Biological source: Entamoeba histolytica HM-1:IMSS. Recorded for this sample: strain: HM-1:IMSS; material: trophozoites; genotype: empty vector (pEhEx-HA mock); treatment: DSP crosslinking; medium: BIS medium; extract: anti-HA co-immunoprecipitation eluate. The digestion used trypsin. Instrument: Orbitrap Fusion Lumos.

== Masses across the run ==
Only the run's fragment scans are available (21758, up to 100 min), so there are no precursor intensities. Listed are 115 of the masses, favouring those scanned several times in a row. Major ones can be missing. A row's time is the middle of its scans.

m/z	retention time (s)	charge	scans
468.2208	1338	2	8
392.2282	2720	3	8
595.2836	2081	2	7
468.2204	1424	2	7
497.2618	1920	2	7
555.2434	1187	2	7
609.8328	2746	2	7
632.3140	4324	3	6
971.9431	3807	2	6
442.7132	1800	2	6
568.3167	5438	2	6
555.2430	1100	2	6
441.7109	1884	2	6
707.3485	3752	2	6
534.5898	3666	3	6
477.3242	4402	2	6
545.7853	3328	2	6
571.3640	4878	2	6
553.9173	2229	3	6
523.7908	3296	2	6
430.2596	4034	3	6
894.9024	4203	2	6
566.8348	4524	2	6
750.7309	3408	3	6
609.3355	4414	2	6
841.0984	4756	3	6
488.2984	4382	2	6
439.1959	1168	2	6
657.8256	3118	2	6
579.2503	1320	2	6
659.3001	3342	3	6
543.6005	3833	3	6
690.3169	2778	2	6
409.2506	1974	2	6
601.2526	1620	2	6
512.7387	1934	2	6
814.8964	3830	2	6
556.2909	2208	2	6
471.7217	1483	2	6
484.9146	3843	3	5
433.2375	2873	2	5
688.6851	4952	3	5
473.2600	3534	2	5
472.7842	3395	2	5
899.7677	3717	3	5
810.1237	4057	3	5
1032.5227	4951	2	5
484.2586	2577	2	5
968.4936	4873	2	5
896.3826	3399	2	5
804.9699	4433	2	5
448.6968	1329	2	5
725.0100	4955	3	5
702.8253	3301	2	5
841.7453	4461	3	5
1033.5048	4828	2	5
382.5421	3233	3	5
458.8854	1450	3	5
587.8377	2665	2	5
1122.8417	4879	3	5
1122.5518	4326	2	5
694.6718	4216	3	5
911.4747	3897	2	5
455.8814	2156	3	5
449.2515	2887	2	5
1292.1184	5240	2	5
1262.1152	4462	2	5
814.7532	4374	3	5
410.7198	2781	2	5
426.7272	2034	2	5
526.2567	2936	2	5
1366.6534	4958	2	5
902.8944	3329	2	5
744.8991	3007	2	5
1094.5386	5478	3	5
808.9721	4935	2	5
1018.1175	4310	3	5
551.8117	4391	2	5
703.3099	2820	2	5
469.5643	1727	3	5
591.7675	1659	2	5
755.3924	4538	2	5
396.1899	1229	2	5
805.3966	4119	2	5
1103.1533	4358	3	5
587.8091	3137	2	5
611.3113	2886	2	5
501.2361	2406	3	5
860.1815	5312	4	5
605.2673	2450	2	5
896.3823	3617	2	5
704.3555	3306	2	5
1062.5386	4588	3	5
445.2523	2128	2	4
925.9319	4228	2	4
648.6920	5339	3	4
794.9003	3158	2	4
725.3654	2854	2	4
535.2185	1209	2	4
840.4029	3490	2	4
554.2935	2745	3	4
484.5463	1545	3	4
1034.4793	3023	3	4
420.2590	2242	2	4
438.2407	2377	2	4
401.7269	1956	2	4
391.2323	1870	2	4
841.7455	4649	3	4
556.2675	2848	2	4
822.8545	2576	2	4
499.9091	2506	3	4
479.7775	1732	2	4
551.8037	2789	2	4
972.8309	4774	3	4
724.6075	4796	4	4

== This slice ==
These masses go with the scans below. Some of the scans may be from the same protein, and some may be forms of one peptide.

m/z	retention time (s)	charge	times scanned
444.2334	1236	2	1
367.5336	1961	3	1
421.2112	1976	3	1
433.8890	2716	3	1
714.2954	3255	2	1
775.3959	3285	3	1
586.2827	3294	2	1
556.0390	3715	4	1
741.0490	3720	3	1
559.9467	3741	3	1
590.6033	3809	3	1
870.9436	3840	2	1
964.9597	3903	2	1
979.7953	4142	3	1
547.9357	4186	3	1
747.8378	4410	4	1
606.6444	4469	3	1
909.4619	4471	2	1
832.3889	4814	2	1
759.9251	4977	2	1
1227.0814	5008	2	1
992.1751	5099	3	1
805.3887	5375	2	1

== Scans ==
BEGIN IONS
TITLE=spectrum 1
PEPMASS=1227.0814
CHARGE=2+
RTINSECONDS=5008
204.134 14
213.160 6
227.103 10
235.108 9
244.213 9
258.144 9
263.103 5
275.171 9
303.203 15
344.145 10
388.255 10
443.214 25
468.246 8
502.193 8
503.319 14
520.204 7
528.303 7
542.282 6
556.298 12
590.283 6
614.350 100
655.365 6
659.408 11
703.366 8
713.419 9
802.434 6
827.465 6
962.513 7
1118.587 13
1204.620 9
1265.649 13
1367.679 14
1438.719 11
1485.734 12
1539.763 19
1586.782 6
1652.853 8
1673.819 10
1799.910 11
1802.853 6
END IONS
Peak labels: internal PE at 227.10, a(2) at 235.11, y(2)-17 at 258.14, b(2) at 263.10, y(2) at 275.17, y(3) at 388.26, internal PEIQ at 468.25, b(5)-18 at 520.20, y(5) at 614.35, y(6) at 713.42, y(7) at 827.47, y(10) at 1118.59, y(11) at 1265.65, y(13) at 1485.73, y(14) at 1586.78, y(15) at 1673.82, y(16) at 1802.85
Peptide call: DFSTSLESTGYFGSFNVPEIQK
Reliability: 99%

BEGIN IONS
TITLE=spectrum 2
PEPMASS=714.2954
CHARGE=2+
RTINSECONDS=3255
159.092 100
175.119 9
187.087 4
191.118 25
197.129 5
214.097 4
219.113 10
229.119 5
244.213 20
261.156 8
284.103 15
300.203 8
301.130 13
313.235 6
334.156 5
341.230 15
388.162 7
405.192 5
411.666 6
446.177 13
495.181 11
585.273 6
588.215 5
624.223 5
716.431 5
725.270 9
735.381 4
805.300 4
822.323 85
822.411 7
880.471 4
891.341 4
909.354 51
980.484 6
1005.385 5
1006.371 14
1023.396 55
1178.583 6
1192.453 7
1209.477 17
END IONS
Peak labels: immonium W at 159.09, y(1) at 175.12, a(2) at 191.12, b(2) at 219.11, internal WN at 301.13, internal FW at 334.16, internal WNS at 388.16, b(3) at 405.19, y(6)^2 at 411.67, y(7)-18^2 at 446.18, y(3) at 495.18, y(4) at 624.22, y(5) at 725.27, y(6)-17 at 805.30, y(6) at 822.32, y(7)-18 at 891.34, y(7) at 909.35, y(8)-18 at 1005.39, y(8)-17 at 1006.37, y(8) at 1023.40, y(9)-17 at 1192.45, y(9) at 1209.48
Peptide call: AFWNSPTEC[Carbamidomethyl]C[Carbamidomethyl]R
Reliability: 99%

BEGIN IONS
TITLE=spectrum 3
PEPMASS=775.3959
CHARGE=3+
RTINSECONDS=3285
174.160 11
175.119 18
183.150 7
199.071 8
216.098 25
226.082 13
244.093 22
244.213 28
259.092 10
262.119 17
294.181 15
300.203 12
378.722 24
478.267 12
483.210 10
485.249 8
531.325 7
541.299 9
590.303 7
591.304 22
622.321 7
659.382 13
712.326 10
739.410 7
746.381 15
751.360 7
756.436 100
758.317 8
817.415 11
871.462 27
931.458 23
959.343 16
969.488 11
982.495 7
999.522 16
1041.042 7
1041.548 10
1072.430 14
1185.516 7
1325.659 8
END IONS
Peak labels: y(1) at 175.12, a(2) at 216.10, b(2)-18 at 226.08, b(2) at 244.09, y(8)^2 at 378.72, y(5) at 531.33, internal PLSKD at 541.30, y(7) at 659.38, y(8)-17 at 739.41, y(8) at 756.44, y(9) at 871.46, y(10) at 999.52, y(20)^2 at 1041.04, y(20)^2 iso1 at 1041.55, b(12) at 1325.66
Peptide call: NEPLSKDPTTELQDPGATIAAR
Reliability: 90%

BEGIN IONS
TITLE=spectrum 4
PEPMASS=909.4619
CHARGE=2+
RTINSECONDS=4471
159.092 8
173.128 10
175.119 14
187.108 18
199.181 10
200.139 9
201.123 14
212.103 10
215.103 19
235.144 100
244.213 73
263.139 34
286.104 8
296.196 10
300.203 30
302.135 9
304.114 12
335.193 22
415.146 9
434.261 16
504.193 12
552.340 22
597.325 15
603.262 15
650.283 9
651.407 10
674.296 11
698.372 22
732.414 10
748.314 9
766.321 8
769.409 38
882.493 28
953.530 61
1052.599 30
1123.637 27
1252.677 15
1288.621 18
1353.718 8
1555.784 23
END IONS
Peak labels: internal VT-28 at 173.13, internal VS at 187.11, internal VT at 201.12, a(2) at 235.14, b(2) at 263.14, internal SDT-18 at 286.10, internal VSD at 302.14, internal SDT at 304.11, y(3) at 335.19, y(4) at 434.26, y(5) at 597.33, y(6) at 698.37, b(7)-18 at 748.31, b(7) at 766.32, y(7) at 769.41, y(8) at 882.49, y(9) at 953.53, y(10) at 1052.60, y(11) at 1123.64, y(12) at 1252.68, y(13) at 1353.72, y(15) at 1555.78
Peptide call: YVSDTEAVAIATYVTSK
Reliability: 99%

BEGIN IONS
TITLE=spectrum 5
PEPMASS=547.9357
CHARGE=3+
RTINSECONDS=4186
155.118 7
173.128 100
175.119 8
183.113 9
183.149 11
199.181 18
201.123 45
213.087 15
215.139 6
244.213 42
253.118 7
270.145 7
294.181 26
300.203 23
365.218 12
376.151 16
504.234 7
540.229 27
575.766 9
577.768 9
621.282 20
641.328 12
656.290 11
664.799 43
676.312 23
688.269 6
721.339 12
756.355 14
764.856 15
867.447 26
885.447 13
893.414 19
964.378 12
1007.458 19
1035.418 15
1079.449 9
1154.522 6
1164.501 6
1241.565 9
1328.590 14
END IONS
Peak labels: a(2) at 173.13, y(3)^2 at 183.11, b(2) at 201.12, y(2) at 294.18, y(3) at 365.22, y(8)^2 at 504.23, y(9)^2 at 577.77, y(10)^2 at 621.28, y(5) at 641.33, y(11)-17^2 at 656.29, y(11)^2 at 664.80, y(12)^2 at 721.34, y(6) at 756.36, y(13)^2 at 764.86, y(7) at 893.41, y(8) at 1007.46, y(9) at 1154.52, y(10) at 1241.57, y(11) at 1328.59
Peptide call: LSISSFNHDFEAFK
Reliability: 99%

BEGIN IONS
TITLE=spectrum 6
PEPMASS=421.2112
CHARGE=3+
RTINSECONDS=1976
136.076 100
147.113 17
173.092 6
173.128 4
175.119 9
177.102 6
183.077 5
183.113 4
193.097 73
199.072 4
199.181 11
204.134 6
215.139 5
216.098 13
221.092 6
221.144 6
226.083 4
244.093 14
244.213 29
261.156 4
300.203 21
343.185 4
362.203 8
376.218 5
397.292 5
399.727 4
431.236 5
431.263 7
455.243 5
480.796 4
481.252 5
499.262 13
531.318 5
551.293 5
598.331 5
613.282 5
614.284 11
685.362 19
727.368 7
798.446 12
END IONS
Peak labels: immonium Y at 136.08, y(1) at 147.11, y(3)-17^2 at 173.09, a(2) at 193.10, internal TN at 216.10, b(2) at 221.09, internal NE-18 at 226.08, internal NE at 244.09, y(2) at 261.16, y(6)^2 at 343.19, y(3) at 362.20, y(7)^2 at 399.73, y(8)-18^2 at 455.24, y(4)-18 at 481.25, y(4) at 499.26, y(5) at 598.33, y(6) at 685.36, y(7) at 798.45
Peptide call: GYNELSVHTNK
Reliability: 99%

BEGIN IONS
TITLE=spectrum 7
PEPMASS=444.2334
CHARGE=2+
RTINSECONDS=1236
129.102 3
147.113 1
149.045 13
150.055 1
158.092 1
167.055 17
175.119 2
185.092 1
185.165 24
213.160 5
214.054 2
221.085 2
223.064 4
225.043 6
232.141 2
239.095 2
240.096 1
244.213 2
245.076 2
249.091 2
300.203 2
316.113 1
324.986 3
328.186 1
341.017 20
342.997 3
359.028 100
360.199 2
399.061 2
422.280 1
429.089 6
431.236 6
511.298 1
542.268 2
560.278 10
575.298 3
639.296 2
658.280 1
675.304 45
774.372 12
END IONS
Peak labels: y(1)-17 at 158.09, y(1) at 175.12, a(2) at 185.17, b(2) at 213.16, y(2) at 232.14, internal DEA at 316.11, b(3) at 328.19, y(3) at 360.20, y(4) at 431.24, y(5)-18 at 542.27, y(5) at 560.28, b(6)-17 at 639.30, y(6)-17 at 658.28, y(6) at 675.30, y(7) at 774.37
Peptide call: IVDEAQGR
Reliability: 99%

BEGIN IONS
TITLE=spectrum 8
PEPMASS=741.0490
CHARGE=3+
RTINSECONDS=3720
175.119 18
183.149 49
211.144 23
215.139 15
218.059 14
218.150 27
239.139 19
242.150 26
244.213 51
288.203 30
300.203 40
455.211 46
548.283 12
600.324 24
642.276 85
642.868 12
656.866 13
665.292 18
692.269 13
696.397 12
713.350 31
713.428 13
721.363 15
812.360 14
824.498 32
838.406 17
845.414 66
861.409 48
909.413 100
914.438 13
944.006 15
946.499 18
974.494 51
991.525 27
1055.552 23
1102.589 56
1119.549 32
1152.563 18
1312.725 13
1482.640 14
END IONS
Peak labels: internal PL-28 at 183.15, internal PL at 211.14, y(2) at 218.15, y(8)^2 at 455.21, b(4) at 548.28, b(10)^2 at 600.32, b(11)^2 at 656.87, y(6) at 665.29, internal PFGQM[Oxidation]D at 692.27, y(7) at 812.36, y(8)-64 at 845.41, b(7) at 861.41, y(8) at 909.41, a(8) at 946.50, b(8) at 974.49, y(10)-64 at 1055.55, b(9) at 1102.59, y(10) at 1119.55, b(11) at 1312.73
Peptide call: YDLRPSELKPLPFGQM[Oxidation]DAK
Reliability: 99%

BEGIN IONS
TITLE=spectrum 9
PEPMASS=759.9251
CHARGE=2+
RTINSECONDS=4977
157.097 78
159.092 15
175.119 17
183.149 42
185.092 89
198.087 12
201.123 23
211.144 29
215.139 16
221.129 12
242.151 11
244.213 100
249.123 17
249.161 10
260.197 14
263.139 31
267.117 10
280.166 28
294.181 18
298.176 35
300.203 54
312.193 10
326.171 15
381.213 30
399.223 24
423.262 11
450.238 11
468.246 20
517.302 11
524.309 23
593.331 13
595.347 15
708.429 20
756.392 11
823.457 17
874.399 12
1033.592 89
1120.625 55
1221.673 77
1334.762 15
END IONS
Peak labels: a(2) at 157.10, internal PI-28 at 183.15, b(2) at 185.09, internal PI at 211.14, internal IT at 215.14, y(2) at 260.20, b(3)-18 at 280.17, internal PIT-18 at 294.18, b(3) at 298.18, internal PIT at 312.19, internal PLD at 326.17, b(4)-18 at 381.21, b(4) at 399.22, y(3) at 423.26, b(5)-18 at 468.25, y(9)^2 at 517.30, y(4) at 524.31, y(5) at 595.35, y(6) at 708.43, y(7) at 823.46, y(9) at 1033.59, y(10) at 1120.63, y(11) at 1221.67, y(12) at 1334.76
Peptide call: SPITSPLDLATYLK
Reliability: 99%

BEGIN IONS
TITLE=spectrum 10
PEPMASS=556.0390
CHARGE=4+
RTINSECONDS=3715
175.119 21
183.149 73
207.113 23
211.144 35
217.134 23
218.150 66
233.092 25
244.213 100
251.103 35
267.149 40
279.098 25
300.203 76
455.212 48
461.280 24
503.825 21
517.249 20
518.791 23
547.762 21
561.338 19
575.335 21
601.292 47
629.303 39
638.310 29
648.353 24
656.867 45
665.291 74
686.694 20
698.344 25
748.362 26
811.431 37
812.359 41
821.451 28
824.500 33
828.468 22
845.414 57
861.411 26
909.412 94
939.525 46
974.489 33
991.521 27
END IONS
Same neutral mass as scan 8, at another charge and at about the same time. The peaks in common include that scan's b(7), b(8), b(11)^2, y(2), y(6), y(7), y(8) and y(8)^2.
Peak labels: y(2) at 218.15, a(2) at 251.10, b(2) at 279.10, y(8)^2 at 455.21, y(6)-64 at 601.29, y(17)^3 at 648.35, b(11)^2 at 656.87, y(6) at 665.29, y(18)^3 at 686.69, y(7)-64 at 748.36, y(7) at 812.36, y(8)-64 at 845.41, b(7) at 861.41, y(8) at 909.41, b(8) at 974.49
Peptide call: YDLRPSELKPLPFGQM[Oxidation]DAK
Reliability: 90%

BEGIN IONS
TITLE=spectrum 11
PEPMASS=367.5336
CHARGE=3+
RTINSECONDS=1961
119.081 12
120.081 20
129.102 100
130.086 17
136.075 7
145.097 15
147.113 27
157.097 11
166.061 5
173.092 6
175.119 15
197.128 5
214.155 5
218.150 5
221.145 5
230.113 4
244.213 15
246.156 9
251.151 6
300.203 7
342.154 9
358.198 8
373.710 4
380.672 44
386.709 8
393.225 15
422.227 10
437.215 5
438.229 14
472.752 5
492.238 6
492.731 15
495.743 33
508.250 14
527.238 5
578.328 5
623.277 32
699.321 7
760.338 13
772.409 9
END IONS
Peak labels: immonium F at 120.08, a(2) at 129.10, y(1)-17 at 130.09, y(1) at 147.11, b(2) at 157.10, y(6)^2 at 358.20, y(7)^2 at 386.71, y(8)^2 at 422.23, y(9)^2 at 472.75, y(5) at 578.33, y(7) at 772.41
Peptide call: GVTAGHNFAVK
Reliability: 99%
Probable second peptide in the scan: TQIHDDFAR, charge 3, m/z 368.18; its peaks: y(1) at 175.12, b(2) at 230.11, y(2) at 246.16, y(3) at 393.23, y(4) at 508.25, y(5) at 623.28, y(6) at 760.34

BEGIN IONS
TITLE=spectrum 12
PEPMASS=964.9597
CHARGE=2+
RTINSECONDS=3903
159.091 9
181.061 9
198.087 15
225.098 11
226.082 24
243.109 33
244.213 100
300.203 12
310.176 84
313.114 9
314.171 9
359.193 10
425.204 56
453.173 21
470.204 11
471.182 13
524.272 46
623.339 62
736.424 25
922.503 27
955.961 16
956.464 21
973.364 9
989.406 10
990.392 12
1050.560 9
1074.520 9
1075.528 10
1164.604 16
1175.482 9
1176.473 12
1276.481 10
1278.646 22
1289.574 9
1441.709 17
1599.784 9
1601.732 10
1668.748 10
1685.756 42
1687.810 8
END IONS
Peak labels: immonium W at 159.09, b(2)-18 at 225.10, b(2)-17 at 226.08, b(2) at 243.11, y(2) at 310.18, b(3)-17 at 313.11, internal VVD at 314.17, y(3) at 425.20, b(5)-18 at 470.20, b(5)-17 at 471.18, y(4) at 524.27, y(5) at 623.34, y(6) at 736.42, y(7) at 922.50, precursor-18^2 at 955.96, precursor-18^2 iso1 at 956.46, b(9)-18 at 989.41, b(9)-17 at 990.39, y(8) at 1050.56, y(9) at 1164.60, b(10)-18 at 1175.48, b(10)-17 at 1176.47, y(10) at 1278.65, y(11) at 1441.71, y(13) at 1599.78, b(14)-18 at 1601.73
Peptide call: QNSGTYNNQWIVVDYK
Reliability: 99%

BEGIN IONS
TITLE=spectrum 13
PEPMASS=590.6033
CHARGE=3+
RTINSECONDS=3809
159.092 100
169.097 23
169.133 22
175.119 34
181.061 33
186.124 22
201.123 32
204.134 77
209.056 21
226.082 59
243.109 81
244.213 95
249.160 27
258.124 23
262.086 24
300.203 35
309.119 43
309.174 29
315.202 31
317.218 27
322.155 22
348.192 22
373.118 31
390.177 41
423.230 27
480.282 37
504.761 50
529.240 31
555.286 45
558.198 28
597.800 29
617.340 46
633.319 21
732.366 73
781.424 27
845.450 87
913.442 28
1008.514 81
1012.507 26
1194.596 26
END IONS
Peak labels: immonium W at 159.09, y(2)-18 at 186.12, y(2) at 204.13, b(2)-18 at 226.08, internal AW at 258.12, internal NM[Oxidation] at 262.09, y(5)^2 at 309.17, y(3) at 317.22, b(3)-18 at 373.12, y(7)^2 at 423.23, y(4) at 480.28, y(8)^2 at 504.76, internal YLDH at 529.24, b(5)-18 at 558.20, y(9)^2 at 597.80, y(5) at 617.34, y(10)^2 at 633.32, y(6) at 732.37, y(7) at 845.45, y(8) at 1008.51, y(9) at 1194.60
Peptide call: ENM[Oxidation]NAWYLDHYLGK
Reliability: 99%

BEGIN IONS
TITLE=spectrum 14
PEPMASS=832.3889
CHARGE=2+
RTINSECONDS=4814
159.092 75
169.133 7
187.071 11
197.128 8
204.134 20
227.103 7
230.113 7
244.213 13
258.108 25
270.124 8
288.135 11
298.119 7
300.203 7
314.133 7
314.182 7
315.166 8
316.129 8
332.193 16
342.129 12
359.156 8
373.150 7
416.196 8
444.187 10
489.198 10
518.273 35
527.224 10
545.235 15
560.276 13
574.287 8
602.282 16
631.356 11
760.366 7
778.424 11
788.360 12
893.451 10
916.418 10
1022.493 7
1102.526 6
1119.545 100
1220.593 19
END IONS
Peak labels: immonium W at 159.09, internal GE at 187.07, y(2) at 204.13, internal PE at 227.10, a(3) at 230.11, b(3) at 258.11, internal WT-18 at 270.12, internal WT at 288.14, internal EW-18 at 298.12, y(3)-18 at 314.18, y(3)-17 at 315.17, internal EW at 316.13, y(3) at 332.19, internal PED at 342.13, internal GEW at 373.15, b(4) at 444.19, internal PEDF at 489.20, y(4) at 518.27, b(5)-18 at 527.22, b(5) at 545.24, y(9)^2 at 560.28, y(10)-17^2 at 602.28, y(5) at 631.36, y(6) at 778.42, y(13)-17^2 at 788.36, y(7) at 893.45, y(8) at 1022.49, y(9)-17 at 1102.53, y(9) at 1119.55, y(10) at 1220.59
Peptide call: AGEWTPEDFLWQGK
Reliability: 99%

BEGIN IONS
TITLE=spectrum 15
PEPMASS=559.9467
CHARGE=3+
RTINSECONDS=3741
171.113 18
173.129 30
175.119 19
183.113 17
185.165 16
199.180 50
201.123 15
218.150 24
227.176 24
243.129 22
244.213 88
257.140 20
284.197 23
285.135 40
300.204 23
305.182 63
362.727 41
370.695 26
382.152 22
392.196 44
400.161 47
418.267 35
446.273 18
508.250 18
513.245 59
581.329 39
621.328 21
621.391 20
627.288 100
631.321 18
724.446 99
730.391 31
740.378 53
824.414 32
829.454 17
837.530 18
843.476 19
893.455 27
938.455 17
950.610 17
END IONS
Peak labels: y(2)-17 at 201.12, y(2) at 218.15, a(2) at 257.14, b(2) at 285.14, y(3) at 305.18, b(3)-18 at 382.15, b(3) at 400.16, y(4) at 418.27, b(4) at 513.25, y(5) at 581.33, b(5) at 627.29, y(11)-17^2 at 631.32, b(6) at 740.38, y(7) at 824.41, y(8) at 938.46
Peptide call: HFDINLNNEYLSAK
Reliability: 99%

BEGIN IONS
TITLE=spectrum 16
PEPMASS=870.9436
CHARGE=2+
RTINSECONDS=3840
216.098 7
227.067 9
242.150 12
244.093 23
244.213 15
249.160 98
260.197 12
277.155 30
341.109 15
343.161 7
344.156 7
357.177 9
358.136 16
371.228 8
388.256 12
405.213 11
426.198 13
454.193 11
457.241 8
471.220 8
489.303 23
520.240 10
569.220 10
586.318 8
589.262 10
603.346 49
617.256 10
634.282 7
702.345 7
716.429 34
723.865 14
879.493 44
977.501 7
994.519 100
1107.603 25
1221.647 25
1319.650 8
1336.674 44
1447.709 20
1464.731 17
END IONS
Peak labels: internal NT at 216.10, internal LQ at 242.15, internal QD at 244.09, a(2) at 249.16, y(2) at 260.20, b(2) at 277.16, internal DNI at 343.16, internal NTQ at 344.16, internal LQD at 357.18, internal QDN at 358.14, y(3)-17 at 371.23, y(3) at 388.26, b(3) at 405.21, internal INTQ at 457.24, internal LQDN at 471.22, y(4) at 489.30, b(4) at 520.24, y(5)-17 at 586.32, y(5) at 603.35, b(5)-17 at 617.26, b(5) at 634.28, y(6) at 716.43, y(12)-18^2 at 723.87, y(7) at 879.49, y(8)-17 at 977.50, y(8) at 994.52, y(9) at 1107.60, y(10) at 1221.65, y(11)-17 at 1319.65, y(11) at 1336.67, y(12)-17 at 1447.71, y(12) at 1464.73
Peptide call: YLQDNIDYINTQIK
Reliability: 99%

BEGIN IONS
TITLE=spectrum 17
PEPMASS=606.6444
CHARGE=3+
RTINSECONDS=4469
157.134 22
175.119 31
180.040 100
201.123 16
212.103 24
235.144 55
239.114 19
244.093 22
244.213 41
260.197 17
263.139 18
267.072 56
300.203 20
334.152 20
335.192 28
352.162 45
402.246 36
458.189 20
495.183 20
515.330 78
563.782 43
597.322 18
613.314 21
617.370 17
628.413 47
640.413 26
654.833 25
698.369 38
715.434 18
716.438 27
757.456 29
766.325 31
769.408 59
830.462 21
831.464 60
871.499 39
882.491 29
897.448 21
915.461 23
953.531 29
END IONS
Same neutral mass as scan 4, at another charge and at about the same time. Shared peaks include that scan's b(2), b(7), y(3), y(5), y(6), y(7), y(8) and y(9).
Peak labels: a(2) at 235.14, b(2) at 263.14, y(3) at 335.19, y(5) at 597.32, y(6) at 698.37, b(7) at 766.33, y(7) at 769.41, y(8) at 882.49, y(9) at 953.53
Peptide call: YVSDTEAVAIATYVTSK
Reliability: 99%

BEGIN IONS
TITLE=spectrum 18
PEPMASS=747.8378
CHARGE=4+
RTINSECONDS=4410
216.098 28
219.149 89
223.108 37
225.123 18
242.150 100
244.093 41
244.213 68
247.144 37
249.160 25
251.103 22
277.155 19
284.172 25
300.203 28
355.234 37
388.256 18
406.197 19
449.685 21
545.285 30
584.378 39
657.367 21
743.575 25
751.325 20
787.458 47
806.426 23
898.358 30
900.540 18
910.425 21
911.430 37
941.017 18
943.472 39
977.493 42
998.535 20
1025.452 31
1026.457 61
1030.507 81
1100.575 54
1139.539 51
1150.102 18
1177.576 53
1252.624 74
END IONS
Peak labels: a(2) at 223.11, internal ADG at 244.09, b(2) at 251.10, y(2) at 284.17, b(7)^2 at 449.69, y(4) at 545.29, precursor-17^4 at 743.58, b(6) at 751.33, b(7) at 898.36, y(8) at 943.47, y(9) at 1030.51, y(10) at 1177.58
Peptide call: YSDKEQM[Oxidation]FATGFADGFFSGNNINFHK
Reliability: 90%

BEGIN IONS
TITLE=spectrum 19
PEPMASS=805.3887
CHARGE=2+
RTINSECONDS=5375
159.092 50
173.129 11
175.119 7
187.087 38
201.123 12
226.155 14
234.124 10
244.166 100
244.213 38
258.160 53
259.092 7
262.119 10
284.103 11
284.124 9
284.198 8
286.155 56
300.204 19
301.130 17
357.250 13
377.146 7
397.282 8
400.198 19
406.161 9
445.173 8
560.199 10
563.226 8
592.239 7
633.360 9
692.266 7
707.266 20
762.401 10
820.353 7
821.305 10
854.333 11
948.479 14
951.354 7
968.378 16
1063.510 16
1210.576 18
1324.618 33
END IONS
Peak labels: immonium W at 159.09, y(2)-18 at 226.16, internal NF-28 at 234.12, y(2) at 244.17, a(2) at 258.16, internal EE at 259.09, internal NF at 262.12, b(2) at 286.16, internal WN at 301.13, y(3) at 357.25, internal NFD at 377.15, b(3) at 400.20, internal EEF at 406.16, internal WEE at 445.17, internal DWEE at 560.20, internal WNFD at 563.23, internal WEEF at 592.24, y(5) at 633.36, y(6) at 762.40, y(7) at 948.48, y(8) at 1063.51, y(9) at 1210.58, y(10) at 1324.62
Peptide call: VWNFDWEEFIPK
Reliability: 99%

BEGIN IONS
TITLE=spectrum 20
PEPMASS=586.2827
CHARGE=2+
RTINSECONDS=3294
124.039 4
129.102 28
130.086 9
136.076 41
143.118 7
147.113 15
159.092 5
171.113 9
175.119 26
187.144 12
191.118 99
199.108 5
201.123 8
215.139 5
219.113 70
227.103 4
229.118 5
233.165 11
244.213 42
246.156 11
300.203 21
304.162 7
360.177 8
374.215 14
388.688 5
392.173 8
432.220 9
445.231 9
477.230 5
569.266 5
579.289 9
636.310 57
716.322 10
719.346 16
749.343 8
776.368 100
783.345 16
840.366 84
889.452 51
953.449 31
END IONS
Peak labels: internal LG-28 at 143.12, internal LG at 171.11, y(1) at 175.12, a(2) at 191.12, b(2) at 219.11, y(2) at 304.16, y(6)-64^2 at 360.18, y(6)^2 at 392.17, y(3) at 432.22, y(8)-64^2 at 445.23, y(8)^2 at 477.23, y(4) at 579.29, y(5) at 636.31, y(6)-64 at 719.35, y(7)-64 at 776.37, y(6) at 783.35, y(7) at 840.37, y(8)-64 at 889.45, y(8) at 953.45
Peptide call: AFLGM[Oxidation]GFQER
Reliability: 99%

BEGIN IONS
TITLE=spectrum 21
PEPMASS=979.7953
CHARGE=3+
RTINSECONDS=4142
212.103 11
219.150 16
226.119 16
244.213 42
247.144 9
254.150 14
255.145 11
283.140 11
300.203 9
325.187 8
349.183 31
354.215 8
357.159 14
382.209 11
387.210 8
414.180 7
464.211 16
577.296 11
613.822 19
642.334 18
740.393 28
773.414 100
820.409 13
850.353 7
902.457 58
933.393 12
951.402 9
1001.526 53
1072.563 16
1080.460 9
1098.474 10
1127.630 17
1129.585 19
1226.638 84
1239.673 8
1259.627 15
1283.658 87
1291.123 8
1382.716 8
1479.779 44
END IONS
Peak labels: internal GPG at 212.10, a(2) at 219.15, internal PGA at 226.12, b(2) at 247.14, internal PVG at 254.15, internal GPGA at 283.14, internal PGAV at 325.19, y(3) at 349.18, internal C[Carbamidomethyl]PV at 357.16, y(7)^2 at 387.21, internal C[Carbamidomethyl]PVG at 414.18, y(4) at 464.21, y(5) at 577.30, y(12)^2 at 613.82, y(13)^2 at 642.33, y(15)^2 at 740.39, y(7) at 773.41, y(16)^2 at 820.41, b(8) at 850.35, y(8) at 902.46, b(9)-18 at 933.39, b(9) at 951.40, y(9) at 1001.53, y(10) at 1072.56, b(10)-18 at 1080.46, b(10) at 1098.47, y(11) at 1129.59, y(12) at 1226.64, y(13) at 1283.66, y(14) at 1382.72, y(15) at 1479.78
Peptide call: FVDSNTDATFAQC[Carbamidomethyl]PVGPGAVEPVIDSSR at M+1
Reliability: 99%

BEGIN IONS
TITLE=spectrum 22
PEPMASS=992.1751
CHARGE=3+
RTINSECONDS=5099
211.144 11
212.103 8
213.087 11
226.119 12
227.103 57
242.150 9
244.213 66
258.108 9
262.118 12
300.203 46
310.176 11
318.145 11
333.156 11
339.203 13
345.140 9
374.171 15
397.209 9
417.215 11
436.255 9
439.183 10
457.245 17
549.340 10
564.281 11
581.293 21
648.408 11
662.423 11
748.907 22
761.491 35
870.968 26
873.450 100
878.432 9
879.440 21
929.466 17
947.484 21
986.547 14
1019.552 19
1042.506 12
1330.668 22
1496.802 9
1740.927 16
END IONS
Peak labels: y(2) at 310.18, internal PGY at 318.15, internal QIP at 339.20, internal SEQ at 345.14, internal GIPE at 397.21, internal PGYV at 417.22, y(3) at 457.25, internal PGYVF at 564.28, y(7) at 873.45, b(9)-18 at 929.47, b(9) at 947.48, y(11) at 1330.67
Peptide call: LFNSVESGIPEGTLTVSEQIPGYVFYK
Reliability: 60%
Other candidates: other (40%)

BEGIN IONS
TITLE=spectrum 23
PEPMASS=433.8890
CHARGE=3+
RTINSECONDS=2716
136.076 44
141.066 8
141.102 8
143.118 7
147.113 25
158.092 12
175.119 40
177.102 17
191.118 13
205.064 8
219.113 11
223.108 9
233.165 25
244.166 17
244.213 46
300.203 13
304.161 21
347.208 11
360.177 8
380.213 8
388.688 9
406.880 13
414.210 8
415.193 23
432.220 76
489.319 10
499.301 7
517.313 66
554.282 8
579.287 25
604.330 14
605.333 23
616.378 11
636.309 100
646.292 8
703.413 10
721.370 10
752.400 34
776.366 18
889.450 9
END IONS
Against scan 20, this peptide measures about 128.09 Da heavier. Shared peaks include that scan's y(1), y(2), y(3), y(4) and y(5). Shifted by that mass: scan 20's b(2) to 347.21 (b(3) here).
Peak labels: y(1)-17 at 158.09, y(1) at 175.12, internal AF-28 at 191.12, internal GM[Oxidation] at 205.06, internal AF at 219.11, y(2) at 304.16, b(3) at 347.21, y(3)-18 at 414.21, y(3)-17 at 415.19, y(3) at 432.22, a(5) at 489.32, b(5)-18 at 499.30, b(5) at 517.31, y(4) at 579.29, y(5) at 636.31, b(7) at 721.37, y(7)-64 at 776.37, y(8)-64 at 889.45
Peptide call: KAFLGM[Oxidation]GFQER
Reliability: 99%

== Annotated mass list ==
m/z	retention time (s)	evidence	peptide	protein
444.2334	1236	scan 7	IVDEAQGR	NECAP PHear domain-containing protein (C4M7C6)
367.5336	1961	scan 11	GVTAGHNFAVK	Phospholipase B-like (C4LYN0)
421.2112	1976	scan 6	GYNELSVHTNK	Phospholipase B-like (C4LYN0)
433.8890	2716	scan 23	KAFLGM[Oxidation]GFQER	NECAP PHear domain-containing protein (C4M7C6)
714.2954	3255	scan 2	AFWNSPTEC[Carbamidomethyl]C[Carbamidomethyl]R	Phospholipase B-like (C4LYN0)
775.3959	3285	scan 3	NEPLSKDPTTELQDPGATIAAR	Phospholipase B-like (C4LYN0)
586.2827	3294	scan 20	AFLGM[Oxidation]GFQER	NECAP PHear domain-containing protein (C4M7C6)
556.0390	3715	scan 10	YDLRPSELKPLPFGQM[Oxidation]DAK	Phospholipase B-like (C4LYN0)
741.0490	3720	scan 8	YDLRPSELKPLPFGQM[Oxidation]DAK	Phospholipase B-like (C4LYN0)
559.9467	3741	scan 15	HFDINLNNEYLSAK	Phospholipase B-like (C4LYN0)
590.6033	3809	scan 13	ENM[Oxidation]NAWYLDHYLGK	Phospholipase B-like (C4LYN0)
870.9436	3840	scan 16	YLQDNIDYINTQIK	Phospholipase B-like (C4LYN0)
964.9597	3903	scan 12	QNSGTYNNQWIVVDYK	Phospholipase B-like (C4LYN0)
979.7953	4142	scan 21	FVDSNTDATFAQC[Carbamidomethyl]PVGPGAVEPVIDSSR at M+1	NECAP PHear domain-containing protein (C4M7C6)
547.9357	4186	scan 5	LSISSFNHDFEAFK	Leucine-rich repeat containing protein (C4LTW3)
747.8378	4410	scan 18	YSDKEQM[Oxidation]FATGFADGFFSGNNINFHK	Phospholipase B-like (C4LYN0)
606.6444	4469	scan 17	YVSDTEAVAIATYVTSK	Phospholipase B-like (C4LYN0)
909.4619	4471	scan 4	YVSDTEAVAIATYVTSK	Phospholipase B-like (C4LYN0)
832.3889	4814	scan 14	AGEWTPEDFLWQGK	NECAP PHear domain-containing protein (C4M7C6)
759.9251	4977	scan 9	SPITSPLDLATYLK	Leucine-rich repeat containing protein (C4LTW3)
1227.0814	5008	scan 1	DFSTSLESTGYFGSFNVPEIQK	Phospholipase B-like (C4LYN0)
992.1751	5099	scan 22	LFNSVESGIPEGTLTVSEQIPGYVFYK (uncertain)	Phospholipase B-like (C4LYN0), if the peptide is right
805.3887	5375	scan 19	VWNFDWEEFIPK	Phospholipase B-like (C4LYN0)

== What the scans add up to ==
- Scans 1, 2, 3, 4, 6, 8, 10, 11, 12, 13, 15, 16, 17, 18 and 19: 13 peptides of Phospholipase B-like (EHI_118820, C4LYN0). These scans cover residues 33-49, 53-63, 65-104, 115-128, 148-158, 251-264, 337-352, 380-401, 417-427, 455-495 and 541-552 of its 552 residues. Scan 22 may belong here too.
- Scans 5 and 9: 2 peptides of Leucine-rich repeat containing protein (EHI_050930, C4LTW3). These scans cover residues 259-272 and 279-292 of its 549 residues.
- Scans 7, 14, 20, 21 and 23: 5 peptides of NECAP PHear domain-containing protein (EHI_007350, C4M7C6). These scans cover residues 32-45, 59-86 and 92-110 of its 218 residues.